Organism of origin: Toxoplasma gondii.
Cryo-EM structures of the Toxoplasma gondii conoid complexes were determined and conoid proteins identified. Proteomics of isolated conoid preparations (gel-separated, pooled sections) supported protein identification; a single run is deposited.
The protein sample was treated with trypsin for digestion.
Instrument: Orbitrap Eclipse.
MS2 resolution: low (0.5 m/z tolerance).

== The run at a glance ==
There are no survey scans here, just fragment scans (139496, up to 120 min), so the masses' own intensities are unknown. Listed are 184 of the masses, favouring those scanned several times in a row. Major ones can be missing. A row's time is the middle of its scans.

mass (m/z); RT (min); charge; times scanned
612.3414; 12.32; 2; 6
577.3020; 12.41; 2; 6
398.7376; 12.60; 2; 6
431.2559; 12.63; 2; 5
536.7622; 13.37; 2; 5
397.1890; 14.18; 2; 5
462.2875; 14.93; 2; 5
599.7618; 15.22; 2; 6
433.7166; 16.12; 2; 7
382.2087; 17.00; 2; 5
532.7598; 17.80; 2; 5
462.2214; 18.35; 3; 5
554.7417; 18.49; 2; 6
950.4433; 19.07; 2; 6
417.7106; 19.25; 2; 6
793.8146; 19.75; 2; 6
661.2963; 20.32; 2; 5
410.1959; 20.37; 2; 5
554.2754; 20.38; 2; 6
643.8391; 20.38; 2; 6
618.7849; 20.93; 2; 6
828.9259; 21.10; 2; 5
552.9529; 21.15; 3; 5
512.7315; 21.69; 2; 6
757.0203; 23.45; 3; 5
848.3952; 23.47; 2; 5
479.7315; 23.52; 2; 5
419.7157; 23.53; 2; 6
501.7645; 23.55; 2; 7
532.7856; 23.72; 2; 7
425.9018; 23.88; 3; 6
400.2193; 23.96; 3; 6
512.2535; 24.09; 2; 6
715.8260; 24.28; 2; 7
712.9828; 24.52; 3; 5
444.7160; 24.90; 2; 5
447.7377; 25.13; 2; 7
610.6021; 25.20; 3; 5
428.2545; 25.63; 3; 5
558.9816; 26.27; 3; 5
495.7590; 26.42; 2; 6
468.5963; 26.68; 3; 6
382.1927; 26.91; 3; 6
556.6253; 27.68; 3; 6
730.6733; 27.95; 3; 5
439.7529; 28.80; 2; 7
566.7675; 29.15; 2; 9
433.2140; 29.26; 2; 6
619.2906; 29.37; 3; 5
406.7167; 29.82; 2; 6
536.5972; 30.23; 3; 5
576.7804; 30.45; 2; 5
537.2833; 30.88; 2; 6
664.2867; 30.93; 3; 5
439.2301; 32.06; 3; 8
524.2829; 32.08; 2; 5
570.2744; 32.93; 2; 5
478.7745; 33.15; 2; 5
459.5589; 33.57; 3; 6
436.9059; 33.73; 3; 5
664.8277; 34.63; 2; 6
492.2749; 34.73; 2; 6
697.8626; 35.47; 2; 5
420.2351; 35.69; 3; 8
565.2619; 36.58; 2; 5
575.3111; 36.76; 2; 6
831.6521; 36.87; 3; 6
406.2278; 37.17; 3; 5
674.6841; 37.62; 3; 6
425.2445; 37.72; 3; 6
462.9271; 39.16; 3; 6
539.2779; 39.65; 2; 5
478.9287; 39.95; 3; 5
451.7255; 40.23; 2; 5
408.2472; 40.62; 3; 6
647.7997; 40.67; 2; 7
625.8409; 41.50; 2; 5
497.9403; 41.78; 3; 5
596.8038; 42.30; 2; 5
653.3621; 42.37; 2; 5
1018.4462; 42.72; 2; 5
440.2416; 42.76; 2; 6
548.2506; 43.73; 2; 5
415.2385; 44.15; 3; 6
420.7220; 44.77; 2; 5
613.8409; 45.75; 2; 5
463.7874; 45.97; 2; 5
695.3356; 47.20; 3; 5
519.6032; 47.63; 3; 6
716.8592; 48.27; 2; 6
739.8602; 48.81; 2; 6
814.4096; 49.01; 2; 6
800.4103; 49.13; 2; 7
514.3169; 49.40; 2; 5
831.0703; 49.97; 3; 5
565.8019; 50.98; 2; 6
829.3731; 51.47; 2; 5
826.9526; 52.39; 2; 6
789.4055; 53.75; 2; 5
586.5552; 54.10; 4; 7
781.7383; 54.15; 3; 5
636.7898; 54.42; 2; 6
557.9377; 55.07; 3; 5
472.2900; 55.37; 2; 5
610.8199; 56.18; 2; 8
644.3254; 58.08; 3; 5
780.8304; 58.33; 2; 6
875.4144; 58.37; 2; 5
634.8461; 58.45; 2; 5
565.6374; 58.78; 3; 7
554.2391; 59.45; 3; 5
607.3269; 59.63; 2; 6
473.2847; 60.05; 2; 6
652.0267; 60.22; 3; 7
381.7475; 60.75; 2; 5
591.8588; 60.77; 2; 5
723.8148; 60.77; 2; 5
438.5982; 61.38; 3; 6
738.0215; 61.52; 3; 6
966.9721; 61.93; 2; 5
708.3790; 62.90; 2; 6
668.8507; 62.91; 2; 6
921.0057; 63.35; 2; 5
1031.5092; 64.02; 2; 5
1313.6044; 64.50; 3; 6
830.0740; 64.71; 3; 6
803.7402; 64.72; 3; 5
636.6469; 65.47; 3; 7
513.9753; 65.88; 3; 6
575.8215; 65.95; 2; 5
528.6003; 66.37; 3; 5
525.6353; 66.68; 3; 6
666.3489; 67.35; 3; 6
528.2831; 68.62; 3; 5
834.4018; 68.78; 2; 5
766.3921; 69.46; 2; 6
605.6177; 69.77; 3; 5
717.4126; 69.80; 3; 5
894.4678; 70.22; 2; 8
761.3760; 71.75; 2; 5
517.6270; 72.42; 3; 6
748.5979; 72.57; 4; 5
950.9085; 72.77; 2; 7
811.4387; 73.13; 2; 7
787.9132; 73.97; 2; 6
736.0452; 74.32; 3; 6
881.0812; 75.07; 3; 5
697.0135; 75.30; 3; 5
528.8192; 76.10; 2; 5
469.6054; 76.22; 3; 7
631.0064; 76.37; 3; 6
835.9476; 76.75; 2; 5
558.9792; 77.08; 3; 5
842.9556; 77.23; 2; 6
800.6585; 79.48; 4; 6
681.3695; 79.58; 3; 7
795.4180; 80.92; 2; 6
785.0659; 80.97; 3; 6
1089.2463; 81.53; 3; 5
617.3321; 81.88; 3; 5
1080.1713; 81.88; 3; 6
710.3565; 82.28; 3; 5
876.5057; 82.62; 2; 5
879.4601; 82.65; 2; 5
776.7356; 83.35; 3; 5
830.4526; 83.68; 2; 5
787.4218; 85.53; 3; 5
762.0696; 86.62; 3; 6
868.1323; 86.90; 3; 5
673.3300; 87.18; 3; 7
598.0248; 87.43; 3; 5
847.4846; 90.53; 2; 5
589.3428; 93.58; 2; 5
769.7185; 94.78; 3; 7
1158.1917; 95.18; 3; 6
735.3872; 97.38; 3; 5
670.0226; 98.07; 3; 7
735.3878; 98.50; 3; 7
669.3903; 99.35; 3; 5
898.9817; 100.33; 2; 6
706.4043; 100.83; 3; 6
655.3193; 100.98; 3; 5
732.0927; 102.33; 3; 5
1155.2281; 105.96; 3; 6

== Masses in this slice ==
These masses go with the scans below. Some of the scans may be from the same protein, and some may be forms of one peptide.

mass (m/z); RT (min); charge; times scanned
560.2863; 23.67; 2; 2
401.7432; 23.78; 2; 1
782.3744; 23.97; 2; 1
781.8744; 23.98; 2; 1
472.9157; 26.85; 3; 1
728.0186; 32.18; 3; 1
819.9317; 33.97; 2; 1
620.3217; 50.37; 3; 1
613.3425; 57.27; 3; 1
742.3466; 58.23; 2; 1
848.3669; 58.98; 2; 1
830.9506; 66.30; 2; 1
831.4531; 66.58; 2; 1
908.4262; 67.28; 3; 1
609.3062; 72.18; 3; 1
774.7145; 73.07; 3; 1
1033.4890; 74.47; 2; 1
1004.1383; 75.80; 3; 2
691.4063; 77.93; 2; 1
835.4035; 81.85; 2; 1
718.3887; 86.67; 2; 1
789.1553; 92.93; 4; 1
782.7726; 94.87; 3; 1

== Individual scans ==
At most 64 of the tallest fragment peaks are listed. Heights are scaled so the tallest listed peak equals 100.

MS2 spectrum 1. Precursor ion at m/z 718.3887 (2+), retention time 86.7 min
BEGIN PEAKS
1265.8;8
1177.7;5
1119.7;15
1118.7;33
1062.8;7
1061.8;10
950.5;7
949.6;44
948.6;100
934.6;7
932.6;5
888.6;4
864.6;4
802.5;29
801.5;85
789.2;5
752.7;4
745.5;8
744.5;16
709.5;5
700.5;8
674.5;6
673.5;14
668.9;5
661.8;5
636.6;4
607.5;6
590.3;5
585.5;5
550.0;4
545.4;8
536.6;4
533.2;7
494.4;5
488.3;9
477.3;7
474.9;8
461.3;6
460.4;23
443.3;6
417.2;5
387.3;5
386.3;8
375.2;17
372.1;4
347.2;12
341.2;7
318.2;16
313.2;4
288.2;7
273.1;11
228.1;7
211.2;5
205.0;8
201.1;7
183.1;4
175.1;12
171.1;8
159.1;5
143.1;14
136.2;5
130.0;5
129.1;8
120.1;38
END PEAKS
Fragment assignments: 175.1 y1 +R; 288.2 y2 +L; 417.2 y3 +E; 545.4 y4 +Q; 673.5 y5 +Q; 744.5 y6 +A; 801.5 y7 +G; 948.6 y8 +F; 474.9 y8++; 1061.8 y9 +L; 1118.7 y10 +G; 1265.8 y11 +F; 171.1 b2 +GL; 318.2 b3 +F; 375.2 b4 +G; 488.3 b5 +L; 143.1 a2; 347.2 a4; 460.4 a5; 607.5 a6; 709.5 precursor-H2O++; 120.1 F immonium; 802.5 y7 isotope; 949.6 y8 isotope; 1062.8 y9 isotope; 1119.7 y10 isotope
Match: GLFGLFGAQQELR (prob. 0.99)
Protein: Uncharacterized protein (TGME49_258970, S8F418)

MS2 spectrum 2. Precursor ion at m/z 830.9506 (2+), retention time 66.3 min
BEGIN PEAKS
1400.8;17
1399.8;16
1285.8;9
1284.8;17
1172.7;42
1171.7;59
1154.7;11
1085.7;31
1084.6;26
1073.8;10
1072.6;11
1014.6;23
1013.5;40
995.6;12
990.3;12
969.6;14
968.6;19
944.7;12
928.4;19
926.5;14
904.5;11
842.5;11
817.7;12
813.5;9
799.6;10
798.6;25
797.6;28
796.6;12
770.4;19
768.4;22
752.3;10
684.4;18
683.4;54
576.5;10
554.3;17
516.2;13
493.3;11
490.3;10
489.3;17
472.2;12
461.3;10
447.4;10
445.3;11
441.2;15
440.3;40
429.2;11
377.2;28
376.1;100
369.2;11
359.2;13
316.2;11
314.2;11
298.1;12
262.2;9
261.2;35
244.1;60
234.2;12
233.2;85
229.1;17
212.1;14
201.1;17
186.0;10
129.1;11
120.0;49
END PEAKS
Fragment assignments: 234.2 y2 +SK; 376.1 y4 +AA; 489.3 y5 +L; 1072.6 y11; 1171.7 y12 +V; 1284.8 y13 +L; 129.1 b2 +AG; 377.2 b4 +TM[Oxidation]; 490.3 b5 +L; 212.1 b3-H2O; 928.4 b9-NH3; 1399.8 a15; 359.2 b4-H2O or y4-NH3; 1154.7 b12-H2O or y12-NH3
Match: AGTM[Oxidation]LVEVQGGLLAASK (prob. 0.99)
Protein: Uncharacterized protein (TGME49_262933, S8GMC0)

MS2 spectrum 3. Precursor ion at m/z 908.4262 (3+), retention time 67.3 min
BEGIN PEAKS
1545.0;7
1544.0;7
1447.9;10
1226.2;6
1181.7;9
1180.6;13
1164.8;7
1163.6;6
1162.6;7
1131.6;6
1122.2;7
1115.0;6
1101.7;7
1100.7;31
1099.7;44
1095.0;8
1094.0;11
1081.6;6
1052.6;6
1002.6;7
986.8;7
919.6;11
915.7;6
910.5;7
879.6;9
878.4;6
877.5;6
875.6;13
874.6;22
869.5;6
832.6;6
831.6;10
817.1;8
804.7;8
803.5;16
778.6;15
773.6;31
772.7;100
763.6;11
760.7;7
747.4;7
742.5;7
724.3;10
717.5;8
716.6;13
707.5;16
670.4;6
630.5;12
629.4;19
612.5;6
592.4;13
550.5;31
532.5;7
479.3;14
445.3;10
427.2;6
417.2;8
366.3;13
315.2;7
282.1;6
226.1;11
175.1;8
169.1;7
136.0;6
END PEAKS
Fragment assignments: 175.1 y1 +R; 532.5 y4 +PFL; 629.4 y5 +P; 315.2 y5++; 716.6 y6 +S; 803.5 y7 +S; 874.6 y8 +A; 1002.6 y9 +Q; 1099.7 y10 +P; 550.5 y10++; 724.3 y13++ +PSY; 1544.0 y14 +P; 772.7 y14++; 1052.6 b10; 1180.6 b11 +Q; 612.5 y5-NH3; 1081.6 y10-H2O; 1162.6 b11-H2O; 763.6 b7 or y14-H2O++; 804.7 y7 isotope; 875.6 y8 isotope; 1100.7 y10 isotope; 1181.7 b11 isotope; 1545.0 y14 isotope
Match: LM[Oxidation]GETSQDSSQPPSYPQASSPPFLR (prob. 0.99)
Protein: Uncharacterized protein (TGME49_258970, S8F418)

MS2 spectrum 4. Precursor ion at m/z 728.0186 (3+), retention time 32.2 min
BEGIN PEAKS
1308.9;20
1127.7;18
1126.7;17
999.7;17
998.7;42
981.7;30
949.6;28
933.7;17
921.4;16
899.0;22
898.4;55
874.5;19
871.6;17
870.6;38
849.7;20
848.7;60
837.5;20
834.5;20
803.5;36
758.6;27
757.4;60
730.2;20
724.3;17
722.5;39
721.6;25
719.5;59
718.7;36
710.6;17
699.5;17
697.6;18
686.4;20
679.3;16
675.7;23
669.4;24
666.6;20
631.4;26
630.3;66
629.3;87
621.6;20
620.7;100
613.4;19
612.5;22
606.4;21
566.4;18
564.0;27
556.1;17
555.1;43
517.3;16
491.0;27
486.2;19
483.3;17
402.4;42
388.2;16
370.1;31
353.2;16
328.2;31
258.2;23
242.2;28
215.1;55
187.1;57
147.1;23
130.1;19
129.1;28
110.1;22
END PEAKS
Fragment assignments: 803.5 y8; 402.4 y8++; 874.5 y9 +A; 848.7 y18++; 898.4 y19++ +V; 933.7 y20++ +A; 388.2 b5; 612.5 y13-H2O++; 370.1 b5-H2O
Match: SGDGAVGSRPGPNGVAPGGLC[Carbamidomethyl]GSR (prob. 0.90)
Protein: Uncharacterized protein (TGME49_258970, S8F418)

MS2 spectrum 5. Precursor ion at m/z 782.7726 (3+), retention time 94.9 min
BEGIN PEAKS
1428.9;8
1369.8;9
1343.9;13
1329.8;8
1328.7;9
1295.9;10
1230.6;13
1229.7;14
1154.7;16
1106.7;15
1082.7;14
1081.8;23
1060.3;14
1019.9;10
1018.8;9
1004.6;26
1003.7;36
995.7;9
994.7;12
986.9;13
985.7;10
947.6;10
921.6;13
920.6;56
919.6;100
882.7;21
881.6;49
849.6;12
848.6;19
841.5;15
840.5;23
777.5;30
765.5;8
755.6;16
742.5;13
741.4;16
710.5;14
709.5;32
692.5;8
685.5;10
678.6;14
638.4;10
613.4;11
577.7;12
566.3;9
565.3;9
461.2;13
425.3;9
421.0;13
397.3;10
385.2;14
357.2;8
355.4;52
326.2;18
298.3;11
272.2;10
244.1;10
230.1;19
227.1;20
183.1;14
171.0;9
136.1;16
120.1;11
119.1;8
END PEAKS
Fragment assignments: 709.5 y6; 355.4 y6++; 919.6 y8 +PL; 1018.8 y9 +V; 1343.9 y12 +PEV; 613.4 b6; 741.4 b7 +Q; 840.5 b8 +V; 421.0 b8++; 1003.7 b9 +Y; 1229.7 b11 +PE; 1328.7 b12 +V; 692.5 y6-NH3; 425.3 b4-H2O; 985.7 b9-H2O; 120.1 F immonium; 136.1 Y immonium; 710.5 y6 isotope; 841.5 b8 isotope; 920.6 y8 isotope; 1004.6 b9 isotope; 1230.6 b11 isotope; 1329.8 b12 isotope
Match: HAFSLGQVYPEVVPLPPVLQR (prob. 0.90)
Protein: Uncharacterized protein (TGME49_258970, S8F418)

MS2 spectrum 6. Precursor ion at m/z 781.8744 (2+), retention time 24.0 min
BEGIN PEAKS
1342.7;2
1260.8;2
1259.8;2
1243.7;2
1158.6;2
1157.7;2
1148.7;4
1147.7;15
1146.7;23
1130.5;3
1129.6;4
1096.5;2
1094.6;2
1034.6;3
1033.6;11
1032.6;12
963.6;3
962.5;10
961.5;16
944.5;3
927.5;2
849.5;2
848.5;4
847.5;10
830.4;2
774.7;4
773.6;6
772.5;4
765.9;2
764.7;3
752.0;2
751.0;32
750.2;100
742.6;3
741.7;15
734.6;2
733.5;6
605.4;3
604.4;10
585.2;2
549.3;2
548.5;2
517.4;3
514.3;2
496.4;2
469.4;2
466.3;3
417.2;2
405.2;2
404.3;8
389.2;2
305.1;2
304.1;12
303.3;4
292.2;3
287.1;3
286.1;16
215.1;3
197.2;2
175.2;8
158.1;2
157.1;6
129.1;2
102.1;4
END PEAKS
Fragment assignments: 303.3 y2 +QR; 404.3 y3 +T; 517.4 y4 +L; 604.4 y5 +S; 733.5 y6 +E; 847.5 y7 +N; 961.5 y8 +N; 1032.6 y9 +A; 1146.7 y10 +N; 1259.8 y11 +I; 304.1 b3 +SSE; 417.2 b4 +I; 944.5 y8-NH3; 1129.6 y10-NH3; 157.1 b2-H2O; 286.1 b3-H2O; 514.3 b5-NH3; 1243.7 b12-NH3; 175.2 b2 or y1; 405.2 y3 isotope; 605.4 y5 isotope; 734.6 y6 isotope; 848.5 y7 isotope; 962.5 y8 isotope; 1130.5 y10-NH3 isotope; 1147.7 y10 isotope; 1260.8 y11 isotope
Match: SSEINANNESLTQR (prob. 0.99)
Protein: Uncharacterized protein (TGME49_262933, S8GMC0)

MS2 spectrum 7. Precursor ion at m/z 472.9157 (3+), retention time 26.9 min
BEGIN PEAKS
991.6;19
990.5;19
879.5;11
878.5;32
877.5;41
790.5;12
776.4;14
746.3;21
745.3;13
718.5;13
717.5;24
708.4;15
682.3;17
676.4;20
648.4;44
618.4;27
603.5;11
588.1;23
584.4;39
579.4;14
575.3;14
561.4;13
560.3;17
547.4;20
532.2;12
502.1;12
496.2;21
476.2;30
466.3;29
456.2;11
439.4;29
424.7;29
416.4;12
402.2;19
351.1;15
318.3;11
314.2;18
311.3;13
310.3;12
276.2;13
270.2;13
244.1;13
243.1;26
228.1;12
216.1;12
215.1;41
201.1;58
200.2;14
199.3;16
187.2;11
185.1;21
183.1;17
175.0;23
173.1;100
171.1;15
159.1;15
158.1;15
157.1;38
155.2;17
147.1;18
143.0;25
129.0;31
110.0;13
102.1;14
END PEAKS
Fragment assignments: 175.0 y1 +R; 560.3 y4 +EKQ; 790.5 y6 +DD; 877.5 y7 +S; 439.4 y7++; 990.5 y8 +I; 588.1 y10++ +AL; 243.1 b2 +LE; 157.1 y1-H2O; 215.1 a2; 314.2 b3 or b6++
Match: LEALISDDEKQR (prob. 0.99)
Protein: Uncharacterized protein (TGME49_262933, S8GMC0)

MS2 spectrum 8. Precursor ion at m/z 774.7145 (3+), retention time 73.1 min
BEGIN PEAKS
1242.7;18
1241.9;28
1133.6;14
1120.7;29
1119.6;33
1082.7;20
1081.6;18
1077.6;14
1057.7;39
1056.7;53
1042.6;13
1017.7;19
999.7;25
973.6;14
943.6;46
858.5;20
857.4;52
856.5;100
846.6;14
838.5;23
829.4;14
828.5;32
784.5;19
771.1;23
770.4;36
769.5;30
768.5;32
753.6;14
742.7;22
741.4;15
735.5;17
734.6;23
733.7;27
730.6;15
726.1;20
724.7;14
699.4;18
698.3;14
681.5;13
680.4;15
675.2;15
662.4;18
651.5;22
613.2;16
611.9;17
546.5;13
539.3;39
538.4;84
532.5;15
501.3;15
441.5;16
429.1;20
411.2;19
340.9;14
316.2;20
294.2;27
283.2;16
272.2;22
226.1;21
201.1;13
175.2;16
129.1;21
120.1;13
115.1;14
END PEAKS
Fragment assignments: 294.2 y2 +FK; 441.5 y3 +F; 538.4 y4 +P; 651.5 y5 +L; 999.7 y9; 1056.7 y10 +G; 272.2 b2 +RD; 698.3 b7; 1081.6 b11; 662.4 b14++ +GQG; 680.4 b7-H2O; 838.5 b9-H2O; 532.5 b11-H2O++; 741.4 a8; 856.5 b9 or y17++; 120.1 F immonium; 539.3 y4 isotope; 1057.7 y10 isotope
Match: RDPQGGSASPQGQGGGSFLPFFK (prob. 0.99)
Protein: Uncharacterized protein (TGME49_258970, S8F418)

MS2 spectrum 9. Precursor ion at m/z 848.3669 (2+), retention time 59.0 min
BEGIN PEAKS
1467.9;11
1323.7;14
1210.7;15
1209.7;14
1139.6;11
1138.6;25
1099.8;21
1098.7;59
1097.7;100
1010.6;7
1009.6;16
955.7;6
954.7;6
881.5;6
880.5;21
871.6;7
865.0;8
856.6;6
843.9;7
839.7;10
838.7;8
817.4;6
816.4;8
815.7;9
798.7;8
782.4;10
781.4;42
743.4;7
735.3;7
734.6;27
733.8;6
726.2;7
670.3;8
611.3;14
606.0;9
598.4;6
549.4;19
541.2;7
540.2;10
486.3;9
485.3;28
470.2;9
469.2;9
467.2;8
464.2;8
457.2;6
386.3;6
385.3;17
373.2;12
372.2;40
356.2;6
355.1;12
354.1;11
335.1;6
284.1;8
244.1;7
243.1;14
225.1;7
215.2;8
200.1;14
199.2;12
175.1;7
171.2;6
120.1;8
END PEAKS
Fragment assignments: 175.1 y1 +R; 464.2 y3 +EC[Carbamidomethyl]; 611.3 y4 +F; 781.4 y6 +GL; 880.5 y7 +V; 1009.6 y8 +E; 1138.6 y9 +E; 1209.7 y10 +A; 1323.7 y11 +N; 816.4 b8; 284.1 b3-H2O; 355.1 b4-H2O; 469.2 b5-H2O; 540.2 b6-H2O; 670.3 b7-NH3; 839.7 precursor-H2O++; 120.1 F immonium; 782.4 y6 isotope; 881.5 y7 isotope; 1010.6 y8 isotope; 1139.6 y9 isotope
Match: EGDANAEEVGLFEC[Carbamidomethyl]R (prob. 0.99)
Protein: Uncharacterized protein (TGME49_258970, S8F418)

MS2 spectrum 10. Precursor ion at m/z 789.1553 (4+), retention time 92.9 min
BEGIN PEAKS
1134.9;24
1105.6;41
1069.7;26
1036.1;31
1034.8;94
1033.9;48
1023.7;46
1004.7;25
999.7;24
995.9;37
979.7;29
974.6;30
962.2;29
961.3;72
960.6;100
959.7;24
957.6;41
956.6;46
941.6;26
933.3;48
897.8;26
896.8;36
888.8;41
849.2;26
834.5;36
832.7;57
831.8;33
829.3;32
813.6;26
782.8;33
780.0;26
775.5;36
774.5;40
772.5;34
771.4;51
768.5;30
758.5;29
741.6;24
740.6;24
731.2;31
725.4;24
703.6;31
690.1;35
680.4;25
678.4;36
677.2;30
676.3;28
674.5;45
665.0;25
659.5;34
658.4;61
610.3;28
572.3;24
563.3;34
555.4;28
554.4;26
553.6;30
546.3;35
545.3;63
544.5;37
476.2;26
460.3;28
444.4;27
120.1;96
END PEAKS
Fragment assignments: 678.4 y6; 834.5 y8 +GV; 1004.7 y10 +AV; 1105.6 y11 +T; 553.6 y11++; 831.8 y16++; 896.8 y17++ +E; 960.6 y19++ +GA; 1033.9 y20++ +F; 690.1 y20+++; 829.3 y24+++; 572.3 b7; 974.6 b11; 1069.7 b12-H2O; 959.7 b20-H2O++; 555.4 y16+++ or b7-NH3; 120.1 F immonium
Match: LGTAAASPFASLFGAEDSLEITAVGVHHAASR (prob. 0.99)
Protein: Uncharacterized protein (TGME49_258970, S8F418)

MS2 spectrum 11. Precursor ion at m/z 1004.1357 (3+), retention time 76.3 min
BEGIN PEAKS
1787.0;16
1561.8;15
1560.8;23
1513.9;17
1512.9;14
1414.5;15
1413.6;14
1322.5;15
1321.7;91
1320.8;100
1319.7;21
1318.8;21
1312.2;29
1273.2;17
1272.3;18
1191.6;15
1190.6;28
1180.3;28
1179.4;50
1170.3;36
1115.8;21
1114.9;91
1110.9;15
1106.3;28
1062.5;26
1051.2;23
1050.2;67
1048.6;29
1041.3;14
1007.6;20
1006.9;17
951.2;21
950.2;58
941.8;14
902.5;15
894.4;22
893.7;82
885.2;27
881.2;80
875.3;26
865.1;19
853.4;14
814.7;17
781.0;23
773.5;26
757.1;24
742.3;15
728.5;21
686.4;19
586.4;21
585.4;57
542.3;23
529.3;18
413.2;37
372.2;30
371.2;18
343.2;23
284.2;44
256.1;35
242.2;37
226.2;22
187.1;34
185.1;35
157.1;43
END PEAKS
Fragment assignments: 585.4 y5; 686.4 y6 +T; 773.5 y7 +S; 902.5 y8 +E; 1062.5 y9 +C[Carbamidomethyl]; 1190.6 y10 +Q; 1318.8 y11 +Q; 728.5 y12++ +H; 757.1 y13++ +G; 814.7 y14++ +D; 865.1 y15++ +T; 893.7 y16++ +G; 950.2 y17++ +L; 1006.9 y18++ +L; 1050.2 y19++ +S; 1114.9 y20++ +E; 1179.4 y21++ +E; 1272.3 y22++ +W; 1320.8 y23++ +P; 881.2 y23+++; 1413.6 y25++ +GE; 185.1 b2 +AL; 242.2 b3 +G; 371.2 b4 +E; 1170.3 y21-H2O++; 343.2 a4; 157.1 a2 or y1-H2O; 586.4 y5 isotope; 1191.6 y10 isotope; 1319.7 y11 isotope
Match: ALGEPWEESLLGTDGHQQC[Carbamidomethyl]ESTPAIER (prob. 0.99)
Protein: Uncharacterized protein (TGME49_262933, S8GMC0)

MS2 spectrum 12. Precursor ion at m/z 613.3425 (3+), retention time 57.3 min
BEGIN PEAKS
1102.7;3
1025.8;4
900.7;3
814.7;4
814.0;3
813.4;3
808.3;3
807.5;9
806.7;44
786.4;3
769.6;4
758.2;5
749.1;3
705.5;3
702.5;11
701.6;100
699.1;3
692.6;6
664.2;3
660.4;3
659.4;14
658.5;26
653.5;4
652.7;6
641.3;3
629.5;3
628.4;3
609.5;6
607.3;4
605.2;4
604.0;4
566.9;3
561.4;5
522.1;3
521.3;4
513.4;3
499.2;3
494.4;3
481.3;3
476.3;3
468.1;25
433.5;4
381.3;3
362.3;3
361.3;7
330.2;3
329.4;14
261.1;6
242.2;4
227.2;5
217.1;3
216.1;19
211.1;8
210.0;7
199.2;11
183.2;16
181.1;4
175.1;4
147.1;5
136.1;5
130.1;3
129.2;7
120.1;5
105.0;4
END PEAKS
Fragment assignments: 175.1 y1 +R; 561.4 y4 +ETR; 609.5 y12++; 701.6 y14++ +PS; 468.1 y14+++; 758.2 y15++ +I; 806.7 y16++ +P; 227.2 b2 +LL; 604.0 b13++; 199.2 a2
Match: LLPIPSSGPLGSSAETRR (prob. 0.85); anything else (prob. 0.15)
Protein: Uncharacterized protein (TGME49_258970, S8F418)

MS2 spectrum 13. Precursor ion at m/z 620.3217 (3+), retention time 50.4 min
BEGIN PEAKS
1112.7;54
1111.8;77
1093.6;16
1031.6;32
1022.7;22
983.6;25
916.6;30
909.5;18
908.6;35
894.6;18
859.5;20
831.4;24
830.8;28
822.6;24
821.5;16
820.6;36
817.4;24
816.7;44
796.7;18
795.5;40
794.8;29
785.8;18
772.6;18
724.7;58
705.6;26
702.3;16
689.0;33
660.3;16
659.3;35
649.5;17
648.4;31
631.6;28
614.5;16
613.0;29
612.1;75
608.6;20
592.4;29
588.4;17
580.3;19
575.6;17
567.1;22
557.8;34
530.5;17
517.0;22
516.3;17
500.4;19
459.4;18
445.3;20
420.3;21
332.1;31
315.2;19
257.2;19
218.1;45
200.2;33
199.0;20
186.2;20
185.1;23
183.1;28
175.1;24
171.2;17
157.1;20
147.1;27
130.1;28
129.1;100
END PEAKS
Fragment assignments: 175.1 y1 +R; 530.5 y4 +NKL; 659.3 y5 +E; 772.6 y6 +L; 859.5 y7 +S; 916.6 y8 +G; 1031.6 y9 +D; 516.3 y9++; 567.1 y10++ +T; 631.6 y11++ +E; 689.0 y12++ +D; 724.7 y13++ +A; 816.7 y15++ +AL; 157.1 y1-H2O; 580.3 b6-H2O; 200.2 a2; 614.5 precursor-H2O+++; 660.3 y5 isotope
Match: QVALADETDGSLENKLR (prob. 0.99)
Protein: Uncharacterized protein (TGME49_258970, S8F418)

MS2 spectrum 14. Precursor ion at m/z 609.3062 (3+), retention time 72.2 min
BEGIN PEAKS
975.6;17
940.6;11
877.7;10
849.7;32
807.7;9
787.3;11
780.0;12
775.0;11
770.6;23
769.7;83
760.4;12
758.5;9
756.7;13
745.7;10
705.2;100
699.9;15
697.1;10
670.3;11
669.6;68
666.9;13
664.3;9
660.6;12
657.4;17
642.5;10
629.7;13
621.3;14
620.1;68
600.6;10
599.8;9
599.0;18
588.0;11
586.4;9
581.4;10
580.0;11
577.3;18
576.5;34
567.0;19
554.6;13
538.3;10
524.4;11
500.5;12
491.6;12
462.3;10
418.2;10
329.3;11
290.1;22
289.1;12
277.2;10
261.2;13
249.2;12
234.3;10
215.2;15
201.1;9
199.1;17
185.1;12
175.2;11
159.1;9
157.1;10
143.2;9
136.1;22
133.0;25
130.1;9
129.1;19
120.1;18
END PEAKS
Fragment assignments: 175.2 y1 +R; 576.5 y10++; 620.1 y11++ +S; 669.6 y12++ +V; 769.7 y14++ +EA; 849.7 y15++ +C[Carbamidomethyl]; 129.1 b2 +GA; 289.1 b3 +C[Carbamidomethyl]; 261.2 a3; 418.2 y3 or b4; 705.2 y13++ or b14++; 120.1 F immonium
Match: GAC[Carbamidomethyl]EAVSSAFAFLPSRR (prob. 0.99)
Protein: Uncharacterized protein (TGME49_258970, S8F418)

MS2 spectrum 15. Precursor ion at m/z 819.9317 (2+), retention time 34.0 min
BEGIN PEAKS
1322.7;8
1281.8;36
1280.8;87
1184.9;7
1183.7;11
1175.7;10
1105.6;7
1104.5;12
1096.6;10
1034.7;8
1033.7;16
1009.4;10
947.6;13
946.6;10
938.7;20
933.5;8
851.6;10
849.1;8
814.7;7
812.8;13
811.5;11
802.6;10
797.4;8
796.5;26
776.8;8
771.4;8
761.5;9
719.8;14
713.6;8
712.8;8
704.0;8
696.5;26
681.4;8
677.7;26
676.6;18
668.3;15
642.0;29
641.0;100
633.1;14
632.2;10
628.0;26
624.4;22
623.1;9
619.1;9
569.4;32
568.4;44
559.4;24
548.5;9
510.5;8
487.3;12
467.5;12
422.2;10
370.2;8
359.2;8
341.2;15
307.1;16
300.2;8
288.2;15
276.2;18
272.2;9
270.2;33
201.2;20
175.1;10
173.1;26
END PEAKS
Fragment assignments: 175.1 y1 +R; 487.3 y4 +QAL; 624.4 y5 +H; 851.6 y7 +NL; 938.7 y8 +S; 1096.6 y10 +SA; 1183.7 y11 +S; 1280.8 y12 +P; 201.2 b2 +SL; 341.2 b4-H2O; 771.4 b9-NH3; 270.2 b3-H2O or y2-H2O; 288.2 y2 or b3; 359.2 b4 or y3; 641.0 y12++ or b13++; 676.6 y13++ or b14++; 1184.9 y11 isotope; 1281.8 y12 isotope
Match: SLSAPSSASNLHQALR (prob. 0.99)
Protein: Uncharacterized protein (TGME49_258970, S8F418)

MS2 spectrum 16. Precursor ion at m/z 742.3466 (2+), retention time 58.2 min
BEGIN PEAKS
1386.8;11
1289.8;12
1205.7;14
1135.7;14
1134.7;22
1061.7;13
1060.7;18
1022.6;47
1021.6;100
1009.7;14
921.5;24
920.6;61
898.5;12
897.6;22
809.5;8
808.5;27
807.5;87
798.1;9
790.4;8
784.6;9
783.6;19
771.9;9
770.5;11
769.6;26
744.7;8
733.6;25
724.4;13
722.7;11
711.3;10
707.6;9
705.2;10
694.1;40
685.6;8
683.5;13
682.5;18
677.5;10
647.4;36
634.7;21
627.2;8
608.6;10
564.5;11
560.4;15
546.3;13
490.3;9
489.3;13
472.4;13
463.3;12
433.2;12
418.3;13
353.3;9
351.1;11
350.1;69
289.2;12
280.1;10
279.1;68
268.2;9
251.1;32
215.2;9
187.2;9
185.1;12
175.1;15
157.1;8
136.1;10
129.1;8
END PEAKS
Fragment assignments: 175.1 y1 +R; 289.2 y2 +N; 418.3 y3 +E; 489.3 y4 +A; 560.4 y5 +A; 647.4 y6 +S; 807.5 y7 +C[Carbamidomethyl]; 920.6 y8 +L; 1021.6 y9 +T; 1134.7 y10 +L; 1205.7 y11 +A; 279.1 b2 +DY; 350.1 b3 +A; 463.3 b4 +L; 564.5 b5 +T; 677.5 b6 +L; 157.1 y1-H2O; 472.4 y4-NH3; 790.4 y7-NH3; 546.3 b5-H2O; 251.1 a2; 733.6 precursor-H2O++; 136.1 Y immonium; 351.1 b3 isotope; 808.5 y7 isotope; 921.5 y8 isotope; 1022.6 y9 isotope; 1135.7 y10 isotope
Match: DYALTLC[Carbamidomethyl]SAAENR (prob. 0.99)
Protein: Uncharacterized protein (TGME49_262933, S8GMC0)

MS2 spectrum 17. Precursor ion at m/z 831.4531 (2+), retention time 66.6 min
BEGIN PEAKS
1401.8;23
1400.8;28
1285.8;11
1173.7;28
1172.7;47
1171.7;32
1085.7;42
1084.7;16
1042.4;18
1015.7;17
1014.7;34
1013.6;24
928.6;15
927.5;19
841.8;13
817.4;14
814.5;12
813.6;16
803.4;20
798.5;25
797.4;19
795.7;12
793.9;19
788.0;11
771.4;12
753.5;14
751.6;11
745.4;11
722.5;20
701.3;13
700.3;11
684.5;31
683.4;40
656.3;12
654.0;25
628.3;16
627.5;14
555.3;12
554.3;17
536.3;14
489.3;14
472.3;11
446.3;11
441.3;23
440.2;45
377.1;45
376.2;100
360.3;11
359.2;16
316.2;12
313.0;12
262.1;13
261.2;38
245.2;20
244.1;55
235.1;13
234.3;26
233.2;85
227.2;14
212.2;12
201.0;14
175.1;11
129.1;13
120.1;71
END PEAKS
Fragment assignments: 376.2 y4; 489.3 y5 +L; 1171.7 y12; 795.7 y16++; 129.1 b2 +AG; 817.4 b8; 1172.7 b12; 1285.8 b13 +L; 212.2 b3-H2O; 700.3 b7-H2O; 927.5 b9-H2O; 1042.4 b11-NH3; 359.2 b4-H2O or y4-NH3; 1173.7 b12 isotope
Match: AGTM[Oxidation]LVEVQGGLLAASK selected as M+1 (prob. 0.99)
Protein: Uncharacterized protein (TGME49_262933, S8GMC0)

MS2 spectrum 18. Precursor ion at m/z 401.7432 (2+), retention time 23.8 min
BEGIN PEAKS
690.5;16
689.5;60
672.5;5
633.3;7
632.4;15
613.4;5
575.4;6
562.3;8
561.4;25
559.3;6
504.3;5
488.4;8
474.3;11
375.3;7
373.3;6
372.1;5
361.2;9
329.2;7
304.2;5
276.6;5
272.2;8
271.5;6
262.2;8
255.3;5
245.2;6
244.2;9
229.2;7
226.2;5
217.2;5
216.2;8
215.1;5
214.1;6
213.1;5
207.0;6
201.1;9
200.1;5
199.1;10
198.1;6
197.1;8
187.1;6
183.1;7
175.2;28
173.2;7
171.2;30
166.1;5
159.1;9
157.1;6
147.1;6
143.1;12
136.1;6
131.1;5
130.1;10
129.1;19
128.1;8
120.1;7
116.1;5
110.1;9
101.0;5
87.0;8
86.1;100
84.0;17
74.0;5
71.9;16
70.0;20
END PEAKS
Fragment assignments: 175.2 y1 +R; 262.2 y2 +S; 361.2 y3 +V; 474.3 y4 +L; 561.4 y5 +S; 632.4 y6 +A; 689.5 y7 +G; 171.2 b2 +LG; 329.2 b4 +AS; 244.2 y2-H2O; 672.5 y7-NH3; 143.1 a2; 562.3 y5 isotope; 633.3 y6 isotope; 690.5 y7 isotope
Match: LGASLVSR (prob. 0.99)
Protein: Uncharacterized protein (TGME49_258970, S8F418)

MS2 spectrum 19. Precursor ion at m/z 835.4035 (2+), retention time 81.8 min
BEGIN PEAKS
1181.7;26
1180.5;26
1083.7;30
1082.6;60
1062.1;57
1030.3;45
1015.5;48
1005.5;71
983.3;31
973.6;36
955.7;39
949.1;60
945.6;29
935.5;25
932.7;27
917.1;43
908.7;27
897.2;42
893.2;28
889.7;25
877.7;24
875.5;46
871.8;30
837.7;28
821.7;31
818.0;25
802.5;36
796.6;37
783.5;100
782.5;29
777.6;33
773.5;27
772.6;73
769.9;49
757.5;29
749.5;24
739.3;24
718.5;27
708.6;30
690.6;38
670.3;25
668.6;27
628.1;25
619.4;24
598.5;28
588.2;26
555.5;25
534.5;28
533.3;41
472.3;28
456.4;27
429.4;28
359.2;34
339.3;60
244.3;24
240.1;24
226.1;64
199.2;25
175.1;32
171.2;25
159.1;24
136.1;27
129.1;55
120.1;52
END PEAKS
Fragment assignments: 175.1 y1 +R; 359.2 y3 +PS; 472.3 y4 +L; 619.4 y5 +F; 1082.6 y10; 1181.7 y11 +V; 129.1 b2 +GA; 588.2 b6; 1180.5 b12-H2O; 120.1 F immonium; 1083.7 y10 isotope
Match: GAC[Carbamidomethyl]EAVSSAFAFLPSR (prob. 0.99)
Protein: Uncharacterized protein (TGME49_258970, S8F418)

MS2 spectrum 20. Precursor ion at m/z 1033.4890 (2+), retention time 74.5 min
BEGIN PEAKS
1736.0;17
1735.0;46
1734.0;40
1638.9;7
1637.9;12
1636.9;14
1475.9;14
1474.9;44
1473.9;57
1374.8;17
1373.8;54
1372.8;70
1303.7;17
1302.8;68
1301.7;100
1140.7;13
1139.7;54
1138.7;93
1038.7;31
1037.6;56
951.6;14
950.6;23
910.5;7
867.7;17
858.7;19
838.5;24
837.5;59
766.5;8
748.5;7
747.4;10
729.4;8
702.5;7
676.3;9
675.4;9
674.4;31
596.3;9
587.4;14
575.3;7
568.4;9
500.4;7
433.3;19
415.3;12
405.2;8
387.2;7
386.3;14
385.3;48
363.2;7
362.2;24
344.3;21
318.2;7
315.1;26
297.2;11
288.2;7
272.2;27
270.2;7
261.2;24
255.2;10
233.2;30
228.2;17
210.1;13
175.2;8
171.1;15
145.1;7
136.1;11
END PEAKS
Fragment assignments: 175.2 y1 +R; 272.2 y2 +P; 385.3 y3 +L; 500.4 y4 +D; 587.4 y5 +S; 674.4 y6 +S; 837.5 y7 +Y; 950.6 y8 +I; 1037.6 y9 +S; 1138.7 y10 +T; 1301.7 y11 +Y; 1372.8 y12 +A; 1473.9 y13 +T; 1636.9 y14 +Y; 1734.0 y15 +P; 867.7 y15++; 145.1 b2 +GS; 255.2 y2-NH3; 858.7 y15-H2O++; 228.2 b3-H2O; 315.1 b4-H2O; 575.3 b6-H2O; 676.3 b7-H2O; 747.4 b8-H2O; 910.5 b9-H2O; 136.1 Y immonium; 386.3 y3 isotope; 675.4 y6 isotope; 838.5 y7 isotope; 951.6 y8 isotope; 1038.7 y9 isotope; 1139.7 y10 isotope; 1302.8 y11 isotope; 1373.8 y12 isotope; 1474.9 y13 isotope; 1637.9 y14 isotope; 1735.0 y15 isotope
Match: GSTSPYTAYTSIYSSDLPR (prob. 0.99)
Protein: Uncharacterized protein (TGME49_262933, S8GMC0)

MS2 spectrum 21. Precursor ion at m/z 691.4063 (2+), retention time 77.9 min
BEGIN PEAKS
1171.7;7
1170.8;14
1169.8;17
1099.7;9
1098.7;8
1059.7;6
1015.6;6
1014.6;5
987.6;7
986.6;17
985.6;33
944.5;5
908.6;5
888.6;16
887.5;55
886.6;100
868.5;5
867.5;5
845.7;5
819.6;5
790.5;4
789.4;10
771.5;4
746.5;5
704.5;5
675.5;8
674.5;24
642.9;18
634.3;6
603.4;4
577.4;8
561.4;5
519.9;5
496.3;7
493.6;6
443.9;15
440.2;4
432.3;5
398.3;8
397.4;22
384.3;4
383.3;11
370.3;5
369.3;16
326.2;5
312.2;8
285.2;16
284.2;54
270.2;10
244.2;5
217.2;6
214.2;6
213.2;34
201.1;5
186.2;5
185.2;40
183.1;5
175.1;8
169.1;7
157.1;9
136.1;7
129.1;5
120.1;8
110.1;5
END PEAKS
Fragment assignments: 175.1 y1 +R; 432.3 y4 +VSA; 561.4 y5 +E; 674.5 y6 +L; 789.4 y7 +D; 886.6 y8 +P; 443.9 y8++; 985.6 y9 +V; 1098.7 y10 +I; 1169.8 y11 +A; 213.2 b2 +LV; 284.2 b3 +A; 397.4 b4 +I; 496.3 b5 +V; 157.1 y1-H2O; 771.5 y7-H2O; 185.2 a2; 369.3 a4; 398.3 b4 isotope; 675.5 y6 isotope; 790.5 y7 isotope; 887.5 y8 isotope; 986.6 y9 isotope; 1170.8 y11 isotope
Match: LVAIVPDLEVSAR (prob. 0.99)
Protein: Uncharacterized protein (TGME49_258970, S8F418)

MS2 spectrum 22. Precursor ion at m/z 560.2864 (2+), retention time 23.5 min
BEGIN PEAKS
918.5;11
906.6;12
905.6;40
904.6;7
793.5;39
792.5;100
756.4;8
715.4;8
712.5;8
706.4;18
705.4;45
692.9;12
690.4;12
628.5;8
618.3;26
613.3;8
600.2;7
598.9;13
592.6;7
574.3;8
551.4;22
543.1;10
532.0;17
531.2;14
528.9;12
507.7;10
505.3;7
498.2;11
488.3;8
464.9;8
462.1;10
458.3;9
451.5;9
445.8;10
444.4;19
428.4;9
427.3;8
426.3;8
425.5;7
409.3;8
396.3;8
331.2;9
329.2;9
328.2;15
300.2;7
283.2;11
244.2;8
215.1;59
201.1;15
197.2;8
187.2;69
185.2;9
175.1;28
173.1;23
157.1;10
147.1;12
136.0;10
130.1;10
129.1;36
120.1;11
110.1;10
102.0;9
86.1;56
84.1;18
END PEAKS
Fragment assignments: 175.1 y1 +R; 444.4 y4 +PAT; 531.2 y5 +S; 618.3 y6 +S; 705.4 y7 +S; 792.5 y8 +S; 905.6 y9 +L; 215.1 b2 +DV; 328.2 b3 +L; 157.1 y1-H2O; 426.3 y4-H2O; 427.3 y4-NH3; 600.2 y6-H2O; 197.2 b2-H2O; 187.2 a2; 300.2 a3; 551.4 precursor-H2O++; 86.1 L/I immonium; 706.4 y7 isotope; 793.5 y8 isotope; 906.6 y9 isotope
Match: DVLSSSSPATR (prob. 0.99)
Protein: Uncharacterized protein (TGME49_258970, S8F418)

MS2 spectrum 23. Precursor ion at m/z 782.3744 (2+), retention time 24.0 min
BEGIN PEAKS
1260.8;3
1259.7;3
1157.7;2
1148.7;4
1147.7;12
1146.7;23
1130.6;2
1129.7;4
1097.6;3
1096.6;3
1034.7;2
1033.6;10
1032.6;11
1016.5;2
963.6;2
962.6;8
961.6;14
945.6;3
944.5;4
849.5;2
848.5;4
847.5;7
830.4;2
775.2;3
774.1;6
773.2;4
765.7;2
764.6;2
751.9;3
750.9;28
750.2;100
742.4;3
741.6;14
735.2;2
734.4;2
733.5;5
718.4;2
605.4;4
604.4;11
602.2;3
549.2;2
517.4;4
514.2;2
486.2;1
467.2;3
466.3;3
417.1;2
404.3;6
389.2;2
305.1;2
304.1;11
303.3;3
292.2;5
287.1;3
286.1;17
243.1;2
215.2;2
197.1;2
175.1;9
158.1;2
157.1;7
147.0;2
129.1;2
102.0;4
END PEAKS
Fragment assignments: 303.3 y2 +QR; 404.3 y3 +T; 517.4 y4 +L; 604.4 y5 +S; 733.5 y6 +E; 847.5 y7 +N; 961.6 y8 +N; 1032.6 y9 +A; 1146.7 y10 +N; 1259.7 y11 +I; 304.1 b3 +SSE; 417.1 b4 +I; 944.5 y8-NH3; 1129.7 y10-NH3; 286.1 b3-H2O; 514.2 b5-NH3; 389.2 a4; 175.1 b2 or y1; 605.4 y5 isotope; 734.4 y6 isotope; 848.5 y7 isotope; 945.6 y8-NH3 isotope; 962.6 y8 isotope; 1130.6 y10-NH3 isotope; 1147.7 y10 isotope; 1260.8 y11 isotope
Match: SSEINANNESLTQR selected as M+1 (prob. 0.98)
Protein: Uncharacterized protein (TGME49_262933, S8GMC0)

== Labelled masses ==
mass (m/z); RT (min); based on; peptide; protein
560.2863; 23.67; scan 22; DVLSSSSPATR; Uncharacterized protein (S8F418)
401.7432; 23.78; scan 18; LGASLVSR; Uncharacterized protein (S8F418)
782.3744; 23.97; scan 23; SSEINANNESLTQR selected as M+1; Uncharacterized protein (S8GMC0)
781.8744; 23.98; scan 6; SSEINANNESLTQR; Uncharacterized protein (S8GMC0)
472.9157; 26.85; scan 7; LEALISDDEKQR; Uncharacterized protein (S8GMC0)
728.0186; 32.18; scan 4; SGDGAVGSRPGPNGVAPGGLC[Carbamidomethyl]GSR; Uncharacterized protein (S8F418)
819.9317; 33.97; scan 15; SLSAPSSASNLHQALR; Uncharacterized protein (S8F418)
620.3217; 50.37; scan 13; QVALADETDGSLENKLR; Uncharacterized protein (S8F418)
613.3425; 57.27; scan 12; LLPIPSSGPLGSSAETRR; Uncharacterized protein (S8F418)
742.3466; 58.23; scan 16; DYALTLC[Carbamidomethyl]SAAENR; Uncharacterized protein (S8GMC0)
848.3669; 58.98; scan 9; EGDANAEEVGLFEC[Carbamidomethyl]R; Uncharacterized protein (S8F418)
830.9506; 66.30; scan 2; AGTM[Oxidation]LVEVQGGLLAASK; Uncharacterized protein (S8GMC0)
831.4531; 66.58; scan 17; AGTM[Oxidation]LVEVQGGLLAASK selected as M+1; Uncharacterized protein (S8GMC0)
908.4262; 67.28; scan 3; LM[Oxidation]GETSQDSSQPPSYPQASSPPFLR; Uncharacterized protein (S8F418)
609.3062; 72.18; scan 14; GAC[Carbamidomethyl]EAVSSAFAFLPSRR; Uncharacterized protein (S8F418)
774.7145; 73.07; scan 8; RDPQGGSASPQGQGGGSFLPFFK; Uncharacterized protein (S8F418)
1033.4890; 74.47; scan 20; GSTSPYTAYTSIYSSDLPR; Uncharacterized protein (S8GMC0)
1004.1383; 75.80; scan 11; ALGEPWEESLLGTDGHQQC[Carbamidomethyl]ESTPAIER; Uncharacterized protein (S8GMC0)
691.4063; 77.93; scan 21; LVAIVPDLEVSAR; Uncharacterized protein (S8F418)
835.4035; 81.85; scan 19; GAC[Carbamidomethyl]EAVSSAFAFLPSR; Uncharacterized protein (S8F418)
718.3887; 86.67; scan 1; GLFGLFGAQQELR; Uncharacterized protein (S8F418)
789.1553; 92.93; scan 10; LGTAAASPFASLFGAEDSLEITAVGVHHAASR; Uncharacterized protein (S8F418)
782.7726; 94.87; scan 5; HAFSLGQVYPEVVPLPPVLQR; Uncharacterized protein (S8F418)

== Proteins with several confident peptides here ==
- Scans 1, 3, 4, 5, 8, 9, 10, 12, 13, 14, 15, 18, 19, 21 and 22: 15 peptides of Uncharacterized protein (TGME49_258970, S8F418). These scans cover residues 75-91, 116-136, 400-431, 446-463, 519-533, 537-544, 548-564, 704-716, 756-780, 803-826, 882-894, 1000-1010, 1188-1210 and 1401-1416 of its 3039 residues.
- Scans 2, 6, 7, 11, 16, 17, 20 and 23: 6 peptides of Uncharacterized protein (TGME49_262933, S8GMC0). These scans cover residues 346-357, 403-415, 440-456, 491-509, 527-553 and 608-621 of its 666 residues.